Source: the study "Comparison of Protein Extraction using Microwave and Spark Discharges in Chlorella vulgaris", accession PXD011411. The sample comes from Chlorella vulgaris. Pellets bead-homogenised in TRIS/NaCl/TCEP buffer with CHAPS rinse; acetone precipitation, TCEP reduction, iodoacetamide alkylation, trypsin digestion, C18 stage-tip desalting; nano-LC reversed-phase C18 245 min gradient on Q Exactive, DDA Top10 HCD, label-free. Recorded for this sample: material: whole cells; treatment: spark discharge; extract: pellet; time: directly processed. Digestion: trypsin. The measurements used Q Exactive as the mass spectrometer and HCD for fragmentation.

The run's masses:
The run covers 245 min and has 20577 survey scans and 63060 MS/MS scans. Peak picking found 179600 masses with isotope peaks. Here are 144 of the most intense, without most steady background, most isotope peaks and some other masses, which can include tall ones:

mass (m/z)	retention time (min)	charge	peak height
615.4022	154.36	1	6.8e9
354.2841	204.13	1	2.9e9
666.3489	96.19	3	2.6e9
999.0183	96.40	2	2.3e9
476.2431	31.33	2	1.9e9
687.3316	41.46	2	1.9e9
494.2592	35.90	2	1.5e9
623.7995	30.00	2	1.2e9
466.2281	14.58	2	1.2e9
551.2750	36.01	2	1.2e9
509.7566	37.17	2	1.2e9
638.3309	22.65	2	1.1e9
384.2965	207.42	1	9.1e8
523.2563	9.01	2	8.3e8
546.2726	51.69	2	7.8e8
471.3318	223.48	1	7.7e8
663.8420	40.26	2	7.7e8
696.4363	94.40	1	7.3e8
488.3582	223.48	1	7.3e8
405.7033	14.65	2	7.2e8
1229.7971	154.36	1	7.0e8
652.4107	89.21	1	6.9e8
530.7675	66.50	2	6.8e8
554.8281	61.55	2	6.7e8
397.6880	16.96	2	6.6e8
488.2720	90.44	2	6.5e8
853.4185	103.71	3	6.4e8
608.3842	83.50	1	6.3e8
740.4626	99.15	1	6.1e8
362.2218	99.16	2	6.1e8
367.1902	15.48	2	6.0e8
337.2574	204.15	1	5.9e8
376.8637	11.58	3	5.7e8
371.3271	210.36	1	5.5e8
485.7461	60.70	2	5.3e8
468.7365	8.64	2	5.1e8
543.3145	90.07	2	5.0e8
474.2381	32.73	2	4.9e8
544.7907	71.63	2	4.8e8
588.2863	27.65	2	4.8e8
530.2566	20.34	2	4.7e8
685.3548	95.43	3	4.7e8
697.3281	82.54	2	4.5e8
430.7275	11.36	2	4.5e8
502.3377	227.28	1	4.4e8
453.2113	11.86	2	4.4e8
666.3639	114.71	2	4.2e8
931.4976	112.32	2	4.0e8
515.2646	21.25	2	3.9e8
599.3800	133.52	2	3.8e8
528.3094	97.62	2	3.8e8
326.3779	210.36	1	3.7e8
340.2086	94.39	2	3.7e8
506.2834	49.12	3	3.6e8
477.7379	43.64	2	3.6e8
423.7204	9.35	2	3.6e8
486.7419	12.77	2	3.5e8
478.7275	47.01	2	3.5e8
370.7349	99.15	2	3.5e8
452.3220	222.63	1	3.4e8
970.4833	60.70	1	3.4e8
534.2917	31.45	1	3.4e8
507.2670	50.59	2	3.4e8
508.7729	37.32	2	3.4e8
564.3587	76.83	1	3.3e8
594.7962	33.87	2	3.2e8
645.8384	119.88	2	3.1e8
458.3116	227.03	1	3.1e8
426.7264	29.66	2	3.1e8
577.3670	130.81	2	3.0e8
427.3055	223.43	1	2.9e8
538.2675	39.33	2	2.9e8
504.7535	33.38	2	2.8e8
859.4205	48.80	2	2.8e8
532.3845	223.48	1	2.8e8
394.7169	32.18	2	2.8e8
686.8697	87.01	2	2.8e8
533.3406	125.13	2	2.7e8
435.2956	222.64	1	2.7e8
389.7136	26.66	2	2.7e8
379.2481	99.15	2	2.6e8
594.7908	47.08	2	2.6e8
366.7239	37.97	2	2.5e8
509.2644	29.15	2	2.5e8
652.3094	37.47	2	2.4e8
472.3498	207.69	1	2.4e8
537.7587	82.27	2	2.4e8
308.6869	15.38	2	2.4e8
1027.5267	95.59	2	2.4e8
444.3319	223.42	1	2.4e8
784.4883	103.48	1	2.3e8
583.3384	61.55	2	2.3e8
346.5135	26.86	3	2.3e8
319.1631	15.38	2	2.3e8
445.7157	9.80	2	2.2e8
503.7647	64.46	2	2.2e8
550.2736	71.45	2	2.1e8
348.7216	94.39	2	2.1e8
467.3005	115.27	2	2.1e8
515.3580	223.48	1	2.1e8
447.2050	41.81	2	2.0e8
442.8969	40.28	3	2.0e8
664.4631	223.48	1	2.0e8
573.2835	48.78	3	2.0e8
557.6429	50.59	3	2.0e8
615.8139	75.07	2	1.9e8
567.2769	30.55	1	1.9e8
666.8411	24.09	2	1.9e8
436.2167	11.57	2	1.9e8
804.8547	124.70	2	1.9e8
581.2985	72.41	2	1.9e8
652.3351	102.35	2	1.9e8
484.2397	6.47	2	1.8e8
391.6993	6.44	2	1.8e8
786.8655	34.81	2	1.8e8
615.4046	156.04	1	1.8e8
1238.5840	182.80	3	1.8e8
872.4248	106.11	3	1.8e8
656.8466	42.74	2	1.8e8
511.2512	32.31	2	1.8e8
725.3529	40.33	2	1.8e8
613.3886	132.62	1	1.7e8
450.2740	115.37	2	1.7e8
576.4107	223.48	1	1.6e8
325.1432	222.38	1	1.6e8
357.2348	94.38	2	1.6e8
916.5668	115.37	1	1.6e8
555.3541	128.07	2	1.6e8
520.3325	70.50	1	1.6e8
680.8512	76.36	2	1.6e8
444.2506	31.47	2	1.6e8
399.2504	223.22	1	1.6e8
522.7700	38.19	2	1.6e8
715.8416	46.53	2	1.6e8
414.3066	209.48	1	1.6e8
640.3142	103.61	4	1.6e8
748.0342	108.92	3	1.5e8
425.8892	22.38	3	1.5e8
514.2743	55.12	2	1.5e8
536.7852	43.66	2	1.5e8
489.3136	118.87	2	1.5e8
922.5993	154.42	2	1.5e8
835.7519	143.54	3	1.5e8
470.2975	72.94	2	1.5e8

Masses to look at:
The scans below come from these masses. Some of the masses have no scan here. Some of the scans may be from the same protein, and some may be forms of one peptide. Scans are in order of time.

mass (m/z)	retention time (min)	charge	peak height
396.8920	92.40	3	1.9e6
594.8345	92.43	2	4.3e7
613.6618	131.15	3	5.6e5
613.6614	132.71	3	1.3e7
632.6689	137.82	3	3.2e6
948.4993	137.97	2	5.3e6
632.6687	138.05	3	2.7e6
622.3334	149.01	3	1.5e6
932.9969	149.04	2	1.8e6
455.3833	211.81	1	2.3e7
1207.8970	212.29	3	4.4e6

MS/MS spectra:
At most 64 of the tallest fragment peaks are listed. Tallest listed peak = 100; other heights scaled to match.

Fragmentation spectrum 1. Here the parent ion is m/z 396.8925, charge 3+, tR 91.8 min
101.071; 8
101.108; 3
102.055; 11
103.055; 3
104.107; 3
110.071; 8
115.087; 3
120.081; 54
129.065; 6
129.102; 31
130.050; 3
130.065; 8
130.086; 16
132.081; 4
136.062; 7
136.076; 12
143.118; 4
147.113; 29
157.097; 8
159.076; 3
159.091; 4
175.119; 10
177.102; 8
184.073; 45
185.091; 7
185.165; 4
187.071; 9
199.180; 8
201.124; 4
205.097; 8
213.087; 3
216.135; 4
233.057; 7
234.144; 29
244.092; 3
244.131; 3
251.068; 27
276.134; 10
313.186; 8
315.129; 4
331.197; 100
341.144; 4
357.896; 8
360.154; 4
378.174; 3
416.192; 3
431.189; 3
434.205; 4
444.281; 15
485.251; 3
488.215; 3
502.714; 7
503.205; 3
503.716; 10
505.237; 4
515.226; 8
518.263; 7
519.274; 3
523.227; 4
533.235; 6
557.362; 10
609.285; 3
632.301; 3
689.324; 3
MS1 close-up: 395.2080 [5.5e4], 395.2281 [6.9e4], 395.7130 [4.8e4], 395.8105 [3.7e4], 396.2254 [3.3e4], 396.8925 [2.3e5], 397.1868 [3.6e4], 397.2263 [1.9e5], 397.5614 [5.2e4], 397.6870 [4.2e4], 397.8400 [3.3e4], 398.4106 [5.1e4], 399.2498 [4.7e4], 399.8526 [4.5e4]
Fragment matches: 147.11 (y1), 234.14 (y2), 331.20 (y3), 444.28 (y4), 557.36 (y5), 129.07 (b2), 315.13 (b4), 533.24 (b6), 632.30 (b7), 129.10 (y1-H2O), 130.09 (y1-NH3), 216.14 (y2-H2O), 313.19 (y3-H2O), 157.10 (y3-H2O++), 515.23 (b6-H2O), 101.07 (a2), 505.24 (a6), 159.08 (int GE-CO), 177.10 (int GF-CO), 185.09 (int PS), 187.07 (int GE), 205.10 (int GF), 244.09 (int GEG), 276.13 (int GFA), 101.11 (Imm-K), 102.06 (Imm-E), 120.08 (Imm-F)
Best candidate: AGEGFAVLIPSK 99%
From: PsbP C-terminal domain-containing protein (D9Q98_003781, A0A9D4YXG9)

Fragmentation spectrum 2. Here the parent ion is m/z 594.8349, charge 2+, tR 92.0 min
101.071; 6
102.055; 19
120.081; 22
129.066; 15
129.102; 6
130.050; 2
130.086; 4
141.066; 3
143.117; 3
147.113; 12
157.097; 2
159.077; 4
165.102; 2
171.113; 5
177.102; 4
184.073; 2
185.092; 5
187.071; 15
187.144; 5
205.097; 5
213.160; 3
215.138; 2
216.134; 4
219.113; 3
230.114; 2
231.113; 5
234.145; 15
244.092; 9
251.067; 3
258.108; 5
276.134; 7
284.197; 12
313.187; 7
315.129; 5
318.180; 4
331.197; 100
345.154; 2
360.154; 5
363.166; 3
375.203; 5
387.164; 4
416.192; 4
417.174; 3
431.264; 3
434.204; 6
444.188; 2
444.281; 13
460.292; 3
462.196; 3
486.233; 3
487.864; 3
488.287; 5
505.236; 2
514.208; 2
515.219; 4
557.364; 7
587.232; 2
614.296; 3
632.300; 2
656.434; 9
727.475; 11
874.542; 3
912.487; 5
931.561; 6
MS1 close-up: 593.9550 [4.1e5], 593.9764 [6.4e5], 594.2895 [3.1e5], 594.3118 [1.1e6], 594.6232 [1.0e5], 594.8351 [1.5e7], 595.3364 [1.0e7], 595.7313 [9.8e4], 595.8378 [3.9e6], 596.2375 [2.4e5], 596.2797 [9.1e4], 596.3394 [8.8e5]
The same neutral mass as scan 1, at another charge and at about the same time. Recurring here: that scan's b2, b4, b7, y1, y2, y3, y4 and y5.
Fragment matches: 147.11 (y1), 234.15 (y2), 331.20 (y3), 444.28 (y4), 557.36 (y5), 656.43 (y6), 727.48 (y7), 874.54 (y8), 931.56 (y9), 129.07 (b2), 258.11 (b3), 315.13 (b4), 462.20 (b5), 632.30 (b7), 129.10 (y1-H2O), 130.09 (y1-NH3), 216.13 (y2-H2O), 313.19 (y3-H2O), 444.19 (b5-H2O), 515.22 (b6-H2O), 614.30 (b7-H2O), 101.07 (a2), 230.11 (a3), 434.20 (a5), 143.12 (int AV-CO), 157.10 (int PS-CO), 159.08 (int GE-CO), 171.11 (int AV), 177.10 (int GF-CO), 185.09 (int PS), 187.07 (int GE), 205.10 (int GF), 213.16 (int VL), 219.11 (int FA), 244.09 (int GEG), 276.13 (int GFA), 284.20 (int AVL), 318.18 (int FAV), 375.20 (int GFAV), 431.26 (int FAVL), 102.06 (Imm-E), 120.08 (Imm-F)
Best candidate: AGEGFAVLIPSK 99%
From: PsbP C-terminal domain-containing protein (D9Q98_003781, A0A9D4YXG9)

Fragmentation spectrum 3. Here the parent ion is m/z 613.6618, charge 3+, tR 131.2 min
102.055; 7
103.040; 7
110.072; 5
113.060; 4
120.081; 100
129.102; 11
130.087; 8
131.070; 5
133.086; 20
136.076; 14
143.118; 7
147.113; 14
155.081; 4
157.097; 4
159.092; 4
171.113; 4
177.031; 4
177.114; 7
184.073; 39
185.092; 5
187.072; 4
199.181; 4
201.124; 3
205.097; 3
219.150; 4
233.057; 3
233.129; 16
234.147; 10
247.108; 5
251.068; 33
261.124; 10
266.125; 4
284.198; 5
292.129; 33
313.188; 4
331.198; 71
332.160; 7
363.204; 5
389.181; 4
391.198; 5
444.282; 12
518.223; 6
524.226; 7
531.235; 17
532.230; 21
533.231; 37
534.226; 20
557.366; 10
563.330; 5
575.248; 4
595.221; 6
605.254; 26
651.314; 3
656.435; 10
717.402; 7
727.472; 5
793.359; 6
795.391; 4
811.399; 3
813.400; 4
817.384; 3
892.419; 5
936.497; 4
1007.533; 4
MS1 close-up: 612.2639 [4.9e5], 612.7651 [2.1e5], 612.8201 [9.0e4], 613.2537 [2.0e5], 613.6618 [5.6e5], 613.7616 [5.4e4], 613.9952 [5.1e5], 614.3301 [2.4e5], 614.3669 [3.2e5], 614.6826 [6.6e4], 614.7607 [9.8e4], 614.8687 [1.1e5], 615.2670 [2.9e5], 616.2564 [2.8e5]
Against scan 1, this peptide measures about 650.31 Da heavier. Shared peaks include scan 1's y1, y2, y3, y4 and y5.
Fragment matches: 147.11 (y1), 234.15 (y2), 331.20 (y3), 444.28 (y4), 557.37 (y5), 656.44 (y6), 727.47 (y7), 292.13 (b3), 391.20 (b4), 651.31 (b6), 129.10 (y1-H2O), 130.09 (y1-NH3), 313.19 (y3-H2O), 157.10 (y3-H2O++), 363.20 (a4), 143.12 (int AV-CO), 171.11 (int AV), 185.09 (int PS), 187.07 (int GE), 205.10 (int GF), 233.13 (int PY-CO), 261.12 (int PY), 284.20 (int AVL), 332.16 (int PYA), 389.18 (int PYAG), 518.22 (int PYAGE), 575.25 (int PYAGEG), 102.06 (Imm-E), 120.08 (Imm-F), 136.08 (Imm-Y)
Best candidate: SGFVPYAGEGFAVLIPSK 99%
From: PsbP C-terminal domain-containing protein (D9Q98_003781, A0A9D4YXG9)

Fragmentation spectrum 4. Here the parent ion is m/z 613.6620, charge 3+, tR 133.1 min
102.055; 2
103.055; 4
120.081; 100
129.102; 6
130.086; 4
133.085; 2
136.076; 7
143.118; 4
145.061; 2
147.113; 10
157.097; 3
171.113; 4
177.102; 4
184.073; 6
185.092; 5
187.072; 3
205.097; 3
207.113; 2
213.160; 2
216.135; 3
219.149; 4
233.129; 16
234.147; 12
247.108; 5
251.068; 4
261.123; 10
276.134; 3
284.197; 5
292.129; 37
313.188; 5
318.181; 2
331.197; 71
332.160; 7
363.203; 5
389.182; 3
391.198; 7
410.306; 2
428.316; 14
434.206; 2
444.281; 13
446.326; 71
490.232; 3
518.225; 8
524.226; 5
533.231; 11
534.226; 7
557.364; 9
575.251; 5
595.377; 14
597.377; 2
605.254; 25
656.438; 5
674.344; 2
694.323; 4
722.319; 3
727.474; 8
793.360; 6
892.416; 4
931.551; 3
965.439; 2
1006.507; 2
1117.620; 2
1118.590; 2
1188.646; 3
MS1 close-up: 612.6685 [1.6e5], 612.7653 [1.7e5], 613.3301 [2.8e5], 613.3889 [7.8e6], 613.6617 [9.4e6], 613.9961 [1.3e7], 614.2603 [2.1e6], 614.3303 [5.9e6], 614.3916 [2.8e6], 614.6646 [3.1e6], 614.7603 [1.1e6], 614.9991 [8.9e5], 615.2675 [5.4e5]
The same precursor as scan 3, but 2 min later. Shared peaks include scan 3's b4, y1, y2, y3, y4, y5, y6 and y7.
Fragment matches: 147.11 (y1), 234.15 (y2), 331.20 (y3), 444.28 (y4), 557.36 (y5), 656.44 (y6), 727.47 (y7), 931.55 (y9), 1117.62 (y11), 1188.65 (y12), 145.06 (b2), 292.13 (b3), 391.20 (b4), 965.44 (b10), 129.10 (y1-H2O), 130.09 (y1-NH3), 216.14 (y2-H2O), 313.19 (y3-H2O), 157.10 (y3-H2O++), 363.20 (a4), 143.12 (int AV-CO), 171.11 (int AV), 177.10 (int GF-CO), 185.09 (int PS), 187.07 (int GE), 205.10 (int GF), 213.16 (int VL), 233.13 (int PY-CO), 261.12 (int PY), 276.13 (int GFA), 284.20 (int AVL), 318.18 (int FAV), 332.16 (int PYA), 389.18 (int PYAG), 518.23 (int PYAGE), 102.06 (Imm-E), 120.08 (Imm-F), 136.08 (Imm-Y)
Best candidate: SGFVPYAGEGFAVLIPSK 99%
From: PsbP C-terminal domain-containing protein (D9Q98_003781, A0A9D4YXG9)

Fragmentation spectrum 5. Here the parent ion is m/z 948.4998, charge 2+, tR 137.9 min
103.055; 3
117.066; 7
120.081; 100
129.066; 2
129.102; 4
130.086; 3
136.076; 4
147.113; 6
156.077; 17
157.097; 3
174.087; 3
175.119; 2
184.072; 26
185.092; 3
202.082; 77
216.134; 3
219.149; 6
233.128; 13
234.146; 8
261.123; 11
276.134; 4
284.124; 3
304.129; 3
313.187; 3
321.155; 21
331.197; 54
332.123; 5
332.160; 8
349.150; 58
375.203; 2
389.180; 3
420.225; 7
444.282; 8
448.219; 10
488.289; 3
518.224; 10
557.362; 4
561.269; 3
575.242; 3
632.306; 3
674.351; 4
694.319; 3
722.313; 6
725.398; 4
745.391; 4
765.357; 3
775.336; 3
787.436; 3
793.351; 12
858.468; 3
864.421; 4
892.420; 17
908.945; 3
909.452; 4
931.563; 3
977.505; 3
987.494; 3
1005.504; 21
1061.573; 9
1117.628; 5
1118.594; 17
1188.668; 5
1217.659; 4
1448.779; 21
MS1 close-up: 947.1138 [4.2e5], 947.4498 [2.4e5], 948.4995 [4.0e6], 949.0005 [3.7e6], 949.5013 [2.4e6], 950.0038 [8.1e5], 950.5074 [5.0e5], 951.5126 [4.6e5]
Relative to scan 4, the neutral mass is about 57.02 Da heavier. The peaks in common include that scan's y1, y2, y3, y4, y5, y9, y11 and y12. Shifted by that mass: that scan's b2 to 202.08, b3 to 349.15, b4 to 448.22.
Fragment matches: 147.11 (y1), 234.15 (y2), 331.20 (y3), 444.28 (y4), 557.36 (y5), 931.56 (y9), 1117.63 (y11), 1188.67 (y12), 1448.78 (y14), 202.08 (b2), 349.15 (b3), 448.22 (b4), 129.10 (y1-H2O), 130.09 (y1-NH3), 216.13 (y2-H2O), 313.19 (y3-H2O), 184.07 (b2-H2O), 117.07 (a1), 174.09 (a2), 321.16 (a3), 420.23 (a4), 129.07 (int AG), 157.10 (int PS-CO), 185.09 (int PS), 233.13 (int PY-CO), 261.12 (int PY), 276.13 (int GFA), 332.16 (int PYA), 375.20 (int GFAV), 389.18 (int PYAG), 518.22 (int PYAGE), 575.24 (int PYAGEG), 120.08 (Imm-F), 136.08 (Imm-Y)
Best candidate: [+57.0215]-SGFVPYAGEGFAVLIPSK 75%; alternatively something else 25%
From: PsbP C-terminal domain-containing protein (D9Q98_003781, A0A9D4YXG9), if the peptide is right

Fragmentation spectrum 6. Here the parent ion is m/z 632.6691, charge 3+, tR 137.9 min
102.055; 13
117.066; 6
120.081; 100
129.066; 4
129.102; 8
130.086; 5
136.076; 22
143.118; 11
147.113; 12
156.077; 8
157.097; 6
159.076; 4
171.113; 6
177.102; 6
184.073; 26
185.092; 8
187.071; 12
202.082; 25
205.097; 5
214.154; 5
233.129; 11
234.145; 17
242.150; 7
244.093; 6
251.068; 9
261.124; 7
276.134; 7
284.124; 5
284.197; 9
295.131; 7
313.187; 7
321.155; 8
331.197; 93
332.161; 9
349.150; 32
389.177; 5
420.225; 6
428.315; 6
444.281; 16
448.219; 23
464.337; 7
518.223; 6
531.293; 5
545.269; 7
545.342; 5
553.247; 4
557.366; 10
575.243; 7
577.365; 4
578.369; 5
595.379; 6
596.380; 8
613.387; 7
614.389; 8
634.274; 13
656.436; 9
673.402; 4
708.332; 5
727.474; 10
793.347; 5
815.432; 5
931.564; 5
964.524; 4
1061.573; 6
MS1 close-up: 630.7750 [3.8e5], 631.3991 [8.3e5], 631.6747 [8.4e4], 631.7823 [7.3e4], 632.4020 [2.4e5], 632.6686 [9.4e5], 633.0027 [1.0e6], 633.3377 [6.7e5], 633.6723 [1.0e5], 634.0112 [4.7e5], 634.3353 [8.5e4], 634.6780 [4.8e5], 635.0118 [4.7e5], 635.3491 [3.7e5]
Compared with scan 4, the neutral mass is about 57.02 Da heavier. The peaks in common include that scan's y1, y2, y3, y4, y5, y6, y7 and y9. Moved by the same mass: that scan's b2 to 202.08, b3 to 349.15, b4 to 448.22.
Fragment matches: 147.11 (y1), 234.15 (y2), 331.20 (y3), 444.28 (y4), 557.37 (y5), 656.44 (y6), 727.47 (y7), 931.56 (y9), 202.08 (b2), 349.15 (b3), 448.22 (b4), 545.27 (b5), 708.33 (b6), 129.10 (y1-H2O), 130.09 (y1-NH3), 313.19 (y3-H2O), 157.10 (y3-H2O++), 184.07 (b2-H2O), 117.07 (a1), 321.16 (a3), 420.23 (a4), 129.07 (int AG), 143.12 (int AV-CO), 159.08 (int GE-CO), 171.11 (int AV), 177.10 (int GF-CO), 185.09 (int PS), 187.07 (int GE), 205.10 (int GF), 233.13 (int PY-CO), 244.09 (int GEG), 261.12 (int PY), 276.13 (int GFA), 284.20 (int AVL), 332.16 (int PYA), 518.22 (int PYAGE), 575.24 (int PYAGEG), 102.06 (Imm-E), 120.08 (Imm-F), 136.08 (Imm-Y)
Best candidate: [+57.0215]-SGFVPYAGEGFAVLIPSK 75%; alternatively something else 25%
From: PsbP C-terminal domain-containing protein (D9Q98_003781, A0A9D4YXG9), if the peptide is right

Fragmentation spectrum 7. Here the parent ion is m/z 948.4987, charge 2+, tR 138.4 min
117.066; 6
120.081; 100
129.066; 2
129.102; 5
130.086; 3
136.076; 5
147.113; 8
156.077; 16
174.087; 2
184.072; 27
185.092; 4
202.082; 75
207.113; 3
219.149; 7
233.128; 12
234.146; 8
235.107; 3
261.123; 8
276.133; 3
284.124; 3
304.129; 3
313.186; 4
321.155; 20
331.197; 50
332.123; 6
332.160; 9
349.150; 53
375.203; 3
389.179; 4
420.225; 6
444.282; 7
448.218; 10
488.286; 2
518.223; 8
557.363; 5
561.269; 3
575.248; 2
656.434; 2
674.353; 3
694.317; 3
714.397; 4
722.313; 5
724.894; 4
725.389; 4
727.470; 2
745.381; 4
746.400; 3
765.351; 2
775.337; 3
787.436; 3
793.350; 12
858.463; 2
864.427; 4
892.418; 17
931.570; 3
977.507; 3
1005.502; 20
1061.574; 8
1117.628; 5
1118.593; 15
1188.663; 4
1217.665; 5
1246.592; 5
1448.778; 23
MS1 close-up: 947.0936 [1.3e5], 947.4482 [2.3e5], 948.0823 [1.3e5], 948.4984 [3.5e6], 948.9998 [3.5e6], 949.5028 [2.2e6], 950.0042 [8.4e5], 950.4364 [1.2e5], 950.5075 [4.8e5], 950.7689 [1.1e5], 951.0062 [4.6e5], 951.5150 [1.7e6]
Against scan 4, the neutral mass is about 57.02 Da heavier. Shared peaks include that scan's y2, y3, y4, y5, y6, y7, y11 and y12. Shifted by that mass: scan 4's b2 to 202.08, b3 to 349.15, b4 to 448.22.
Fragment matches: 147.11 (y1), 234.15 (y2), 331.20 (y3), 444.28 (y4), 557.36 (y5), 656.43 (y6), 727.47 (y7), 1117.63 (y11), 1188.66 (y12), 1448.78 (y14), 724.89 (y14++), 202.08 (b2), 349.15 (b3), 448.22 (b4), 129.10 (y1-H2O), 130.09 (y1-NH3), 313.19 (y3-H2O), 184.07 (b2-H2O), 117.07 (a1), 174.09 (a2), 321.16 (a3), 420.23 (a4), 129.07 (int AG), 185.09 (int PS), 207.11 (int YA-CO), 233.13 (int PY-CO), 235.11 (int YA), 261.12 (int PY), 276.13 (int GFA), 332.16 (int PYA), 375.20 (int GFAV), 389.18 (int PYAG), 518.22 (int PYAGE), 575.25 (int PYAGEG), 120.08 (Imm-F), 136.08 (Imm-Y)
Best candidate: [+57.0215]-SGFVPYAGEGFAVLIPSK 75%; alternatively something else 25%
From: PsbP C-terminal domain-containing protein (D9Q98_003781, A0A9D4YXG9), if the peptide is right

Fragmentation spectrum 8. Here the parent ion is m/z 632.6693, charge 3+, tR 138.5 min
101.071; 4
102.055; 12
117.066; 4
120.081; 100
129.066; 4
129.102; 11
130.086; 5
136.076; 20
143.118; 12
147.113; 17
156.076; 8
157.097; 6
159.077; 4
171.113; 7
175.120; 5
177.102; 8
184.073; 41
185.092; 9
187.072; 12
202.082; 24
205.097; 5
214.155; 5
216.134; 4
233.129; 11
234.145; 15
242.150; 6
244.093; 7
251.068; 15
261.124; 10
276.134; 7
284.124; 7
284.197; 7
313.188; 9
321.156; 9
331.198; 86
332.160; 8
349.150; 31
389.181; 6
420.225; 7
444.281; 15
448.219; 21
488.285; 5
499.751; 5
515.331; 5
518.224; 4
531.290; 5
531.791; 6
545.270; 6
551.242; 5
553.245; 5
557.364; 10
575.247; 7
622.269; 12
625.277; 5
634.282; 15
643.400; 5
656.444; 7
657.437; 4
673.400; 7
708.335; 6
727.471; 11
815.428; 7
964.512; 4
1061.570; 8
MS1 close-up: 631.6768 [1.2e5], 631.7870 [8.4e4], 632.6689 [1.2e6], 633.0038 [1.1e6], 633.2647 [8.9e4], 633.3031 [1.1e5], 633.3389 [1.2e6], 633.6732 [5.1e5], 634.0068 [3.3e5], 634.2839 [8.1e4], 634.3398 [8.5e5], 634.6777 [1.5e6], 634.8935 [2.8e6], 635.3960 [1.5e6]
Relative to scan 4, this peptide measures about 57.02 Da heavier. Shared peaks include that scan's y1, y2, y3, y4, y5 and y7. Shifted by that mass: scan 4's b2 to 202.08, b3 to 349.15, b4 to 448.22.
Fragment matches: 147.11 (y1), 234.15 (y2), 331.20 (y3), 444.28 (y4), 557.36 (y5), 727.47 (y7), 202.08 (b2), 349.15 (b3), 448.22 (b4), 545.27 (b5), 708.34 (b6), 129.10 (y1-H2O), 130.09 (y1-NH3), 216.13 (y2-H2O), 313.19 (y3-H2O), 157.10 (y3-H2O++), 184.07 (b2-H2O), 117.07 (a1), 321.16 (a3), 420.23 (a4), 101.07 (int AG-CO), 129.07 (int AG), 143.12 (int AV-CO), 159.08 (int GE-CO), 171.11 (int AV), 177.10 (int GF-CO), 185.09 (int PS), 187.07 (int GE), 205.10 (int GF), 233.13 (int PY-CO), 244.09 (int GEG), 261.12 (int PY), 276.13 (int GFA), 284.20 (int AVL), 332.16 (int PYA), 389.18 (int PYAG), 518.22 (int PYAGE), 575.25 (int PYAGEG), 102.06 (Imm-E), 120.08 (Imm-F), 136.08 (Imm-Y)
Best candidate: [+57.0215]-SGFVPYAGEGFAVLIPSK 75%; alternatively something else 25%
From: PsbP C-terminal domain-containing protein (D9Q98_003781, A0A9D4YXG9), if the peptide is right

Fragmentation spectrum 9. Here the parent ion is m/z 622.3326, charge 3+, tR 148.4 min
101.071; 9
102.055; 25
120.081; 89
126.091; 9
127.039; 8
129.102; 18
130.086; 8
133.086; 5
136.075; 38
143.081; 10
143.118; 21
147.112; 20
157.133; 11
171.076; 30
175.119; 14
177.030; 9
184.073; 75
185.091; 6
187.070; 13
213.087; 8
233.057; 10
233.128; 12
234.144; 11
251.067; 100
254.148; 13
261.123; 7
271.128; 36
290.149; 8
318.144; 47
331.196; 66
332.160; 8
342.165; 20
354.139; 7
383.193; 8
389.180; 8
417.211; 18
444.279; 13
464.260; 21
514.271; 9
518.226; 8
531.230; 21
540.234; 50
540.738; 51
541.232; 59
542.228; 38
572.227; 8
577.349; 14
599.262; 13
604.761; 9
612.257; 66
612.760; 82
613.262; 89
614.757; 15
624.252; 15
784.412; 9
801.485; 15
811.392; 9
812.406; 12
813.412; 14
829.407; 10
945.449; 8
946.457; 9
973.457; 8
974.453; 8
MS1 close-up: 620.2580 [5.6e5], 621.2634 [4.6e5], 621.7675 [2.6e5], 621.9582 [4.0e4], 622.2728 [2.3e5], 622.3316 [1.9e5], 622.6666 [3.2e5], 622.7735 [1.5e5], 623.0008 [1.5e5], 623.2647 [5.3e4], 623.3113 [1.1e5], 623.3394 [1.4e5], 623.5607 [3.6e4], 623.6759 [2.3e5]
Fragment matches: 147.11 (y1), 234.14 (y2), 331.20 (y3), 444.28 (y4), 171.08 (b2), 318.14 (b3), 417.21 (b4), 129.10 (y1-H2O), 130.09 (y1-NH3), 143.08 (a2), 290.15 (a3), 332.16 (int PYA), 389.18 (int PYAG), 518.23 (int PYAGE), 102.06 (Imm-E), 120.08 (Imm-F), 136.08 (Imm-Y)
Best candidate: [+26.0157]-SGFVPYAGEGFAVLIPSK 40%; alternatively something else 60%
From: PsbP C-terminal domain-containing protein (D9Q98_003781, A0A9D4YXG9), if the peptide is right

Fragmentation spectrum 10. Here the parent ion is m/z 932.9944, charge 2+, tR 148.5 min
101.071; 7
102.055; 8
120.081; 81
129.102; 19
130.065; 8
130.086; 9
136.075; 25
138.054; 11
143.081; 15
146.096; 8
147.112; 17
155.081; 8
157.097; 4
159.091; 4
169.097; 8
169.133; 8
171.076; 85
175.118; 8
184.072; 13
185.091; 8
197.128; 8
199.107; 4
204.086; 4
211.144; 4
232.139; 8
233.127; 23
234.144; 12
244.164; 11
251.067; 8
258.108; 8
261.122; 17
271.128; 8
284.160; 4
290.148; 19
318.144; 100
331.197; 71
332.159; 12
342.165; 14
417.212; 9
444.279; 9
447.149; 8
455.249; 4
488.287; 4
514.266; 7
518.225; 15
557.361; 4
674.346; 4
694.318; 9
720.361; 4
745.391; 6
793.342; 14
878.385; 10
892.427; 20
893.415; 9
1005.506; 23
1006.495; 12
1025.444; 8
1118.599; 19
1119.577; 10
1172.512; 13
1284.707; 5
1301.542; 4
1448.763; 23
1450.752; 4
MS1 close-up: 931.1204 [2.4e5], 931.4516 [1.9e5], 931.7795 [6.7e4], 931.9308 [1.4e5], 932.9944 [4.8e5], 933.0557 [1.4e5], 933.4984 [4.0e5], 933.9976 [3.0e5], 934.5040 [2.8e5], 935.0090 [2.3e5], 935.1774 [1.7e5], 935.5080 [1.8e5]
Relative to scan 4, this peptide measures about 26.01 Da heavier. The peaks in common include that scan's y1, y2, y3, y4 and y5. Moved by the same mass: that scan's b2 to 171.08, b3 to 318.14, b4 to 417.21.
Fragment matches: 147.11 (y1), 234.14 (y2), 331.20 (y3), 444.28 (y4), 557.36 (y5), 1448.76 (y14), 171.08 (b2), 318.14 (b3), 417.21 (b4), 514.27 (b5), 129.10 (y1-H2O), 130.09 (y1-NH3), 143.08 (a2), 290.15 (a3), 157.10 (int PS-CO), 169.13 (int VP-CO), 185.09 (int PS), 197.13 (int VP), 211.14 (int IP), 233.13 (int PY-CO), 258.11 (int AGE), 261.12 (int PY), 332.16 (int PYA), 518.23 (int PYAGE), 102.06 (Imm-E), 120.08 (Imm-F), 136.08 (Imm-Y)
Best candidate: [+26.0157]-SGFVPYAGEGFAVLIPSK 85%; alternatively something else 15%
From: PsbP C-terminal domain-containing protein (D9Q98_003781, A0A9D4YXG9)

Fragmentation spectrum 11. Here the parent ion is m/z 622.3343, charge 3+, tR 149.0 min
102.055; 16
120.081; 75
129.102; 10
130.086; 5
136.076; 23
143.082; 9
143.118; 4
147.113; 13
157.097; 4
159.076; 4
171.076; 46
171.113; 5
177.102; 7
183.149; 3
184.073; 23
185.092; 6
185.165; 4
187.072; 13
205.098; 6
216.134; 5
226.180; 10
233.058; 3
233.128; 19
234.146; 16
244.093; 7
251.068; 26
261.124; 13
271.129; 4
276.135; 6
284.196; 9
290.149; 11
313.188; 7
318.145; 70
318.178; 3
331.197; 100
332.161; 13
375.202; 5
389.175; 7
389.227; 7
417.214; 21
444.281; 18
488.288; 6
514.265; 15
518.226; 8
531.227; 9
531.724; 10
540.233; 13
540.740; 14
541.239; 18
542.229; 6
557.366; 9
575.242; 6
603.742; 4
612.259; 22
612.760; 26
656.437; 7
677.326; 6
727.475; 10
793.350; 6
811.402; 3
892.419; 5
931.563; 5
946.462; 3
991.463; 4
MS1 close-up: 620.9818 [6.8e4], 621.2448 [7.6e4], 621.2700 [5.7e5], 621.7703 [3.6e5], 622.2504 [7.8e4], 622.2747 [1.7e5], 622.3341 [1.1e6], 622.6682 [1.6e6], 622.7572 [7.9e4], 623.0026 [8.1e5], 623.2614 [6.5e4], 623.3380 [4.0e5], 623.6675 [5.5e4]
Same neutral mass as scan 10, in a different charge state and at about the same time. Recurring here: that scan's b3, b4, b5, y1, y2, y3, y4 and y5.
Fragment matches: 147.11 (y1), 234.15 (y2), 331.20 (y3), 444.28 (y4), 557.37 (y5), 656.44 (y6), 727.48 (y7), 931.56 (y9), 171.08 (b2), 318.15 (b3), 417.21 (b4), 514.27 (b5), 677.33 (b6), 991.46 (b10), 129.10 (y1-H2O), 130.09 (y1-NH3), 216.13 (y2-H2O), 313.19 (y3-H2O), 157.10 (y3-H2O++), 143.08 (a2), 290.15 (a3), 143.12 (int AV-CO), 159.08 (int GE-CO), 171.11 (int AV), 177.10 (int GF-CO), 185.09 (int PS), 187.07 (int GE), 205.10 (int GF), 233.13 (int PY-CO), 244.09 (int GEG), 261.12 (int PY), 276.14 (int GFA), 284.20 (int AVL), 318.18 (int FAV), 332.16 (int PYA), 375.20 (int GFAV), 518.23 (int PYAGE), 102.06 (Imm-E), 120.08 (Imm-F), 136.08 (Imm-Y)
Best candidate: [+26.0157]-SGFVPYAGEGFAVLIPSK 90%
From: PsbP C-terminal domain-containing protein (D9Q98_003781, A0A9D4YXG9)

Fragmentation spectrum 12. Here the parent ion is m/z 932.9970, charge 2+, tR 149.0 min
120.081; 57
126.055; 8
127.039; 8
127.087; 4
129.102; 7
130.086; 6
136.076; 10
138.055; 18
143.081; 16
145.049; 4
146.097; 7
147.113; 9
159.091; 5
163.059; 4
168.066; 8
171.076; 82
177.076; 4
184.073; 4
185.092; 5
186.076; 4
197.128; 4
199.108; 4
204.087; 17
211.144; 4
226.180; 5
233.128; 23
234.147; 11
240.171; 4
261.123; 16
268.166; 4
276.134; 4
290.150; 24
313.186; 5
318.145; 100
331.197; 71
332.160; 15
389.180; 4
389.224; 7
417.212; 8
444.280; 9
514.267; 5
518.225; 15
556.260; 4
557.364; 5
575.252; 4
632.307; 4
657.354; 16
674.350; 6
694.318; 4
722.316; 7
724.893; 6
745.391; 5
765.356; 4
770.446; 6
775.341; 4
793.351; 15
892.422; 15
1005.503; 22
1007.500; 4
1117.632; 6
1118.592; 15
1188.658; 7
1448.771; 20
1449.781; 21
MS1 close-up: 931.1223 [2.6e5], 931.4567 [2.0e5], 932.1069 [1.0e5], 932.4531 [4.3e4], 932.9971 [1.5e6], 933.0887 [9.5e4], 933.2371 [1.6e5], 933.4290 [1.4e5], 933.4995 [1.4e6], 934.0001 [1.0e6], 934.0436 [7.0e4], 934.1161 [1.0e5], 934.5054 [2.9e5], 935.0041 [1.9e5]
The same neutral mass as scan 11, in a different charge state and at about the same time. Shared peaks include scan 11's b3, b4, b5, y1, y2, y3, y4 and y5.
Fragment matches: 147.11 (y1), 234.15 (y2), 331.20 (y3), 444.28 (y4), 557.36 (y5), 1117.63 (y11), 1188.66 (y12), 1448.77 (y14), 724.89 (y14++), 171.08 (b2), 318.15 (b3), 417.21 (b4), 514.27 (b5), 129.10 (y1-H2O), 130.09 (y1-NH3), 313.19 (y3-H2O), 143.08 (a2), 290.15 (a3), 185.09 (int PS), 197.13 (int VP), 211.14 (int IP), 233.13 (int PY-CO), 261.12 (int PY), 276.13 (int GFA), 332.16 (int PYA), 389.18 (int PYAG), 518.23 (int PYAGE), 120.08 (Imm-F), 136.08 (Imm-Y), 1449.78 (y14 isotope)
Best candidate: [+26.0157]-SGFVPYAGEGFAVLIPSK 85%; alternatively something else 15%
From: PsbP C-terminal domain-containing protein (D9Q98_003781, A0A9D4YXG9)

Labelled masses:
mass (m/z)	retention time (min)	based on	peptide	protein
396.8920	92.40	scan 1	AGEGFAVLIPSK	PsbP C-terminal domain-containing protein (A0A9D4YXG9)
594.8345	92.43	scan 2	AGEGFAVLIPSK	PsbP C-terminal domain-containing protein (A0A9D4YXG9)
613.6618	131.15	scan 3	SGFVPYAGEGFAVLIPSK	PsbP C-terminal domain-containing protein (A0A9D4YXG9)
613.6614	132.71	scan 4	SGFVPYAGEGFAVLIPSK	PsbP C-terminal domain-containing protein (A0A9D4YXG9)
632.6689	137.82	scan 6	[+57.0215]-SGFVPYAGEGFAVLIPSK (uncertain)	PsbP C-terminal domain-containing protein (A0A9D4YXG9), if the peptide is right
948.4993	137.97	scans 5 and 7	[+57.0215]-SGFVPYAGEGFAVLIPSK (uncertain)	PsbP C-terminal domain-containing protein (A0A9D4YXG9), if the peptide is right
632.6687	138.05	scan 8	[+57.0215]-SGFVPYAGEGFAVLIPSK (uncertain)	PsbP C-terminal domain-containing protein (A0A9D4YXG9), if the peptide is right
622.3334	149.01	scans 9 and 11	[+26.0157]-SGFVPYAGEGFAVLIPSK	PsbP C-terminal domain-containing protein (A0A9D4YXG9)
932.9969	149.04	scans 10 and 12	[+26.0157]-SGFVPYAGEGFAVLIPSK	PsbP C-terminal domain-containing protein (A0A9D4YXG9)
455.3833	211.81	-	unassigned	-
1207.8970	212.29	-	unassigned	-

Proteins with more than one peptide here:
- Scans 1, 2, 3, 4, 10, 11 and 12: 2 peptides of PsbP C-terminal domain-containing protein (D9Q98_003781, A0A9D4YXG9). These scans cover residues 77-94 of its 249 residues. Scans 5, 6, 7, 8 and 9 may belong here too.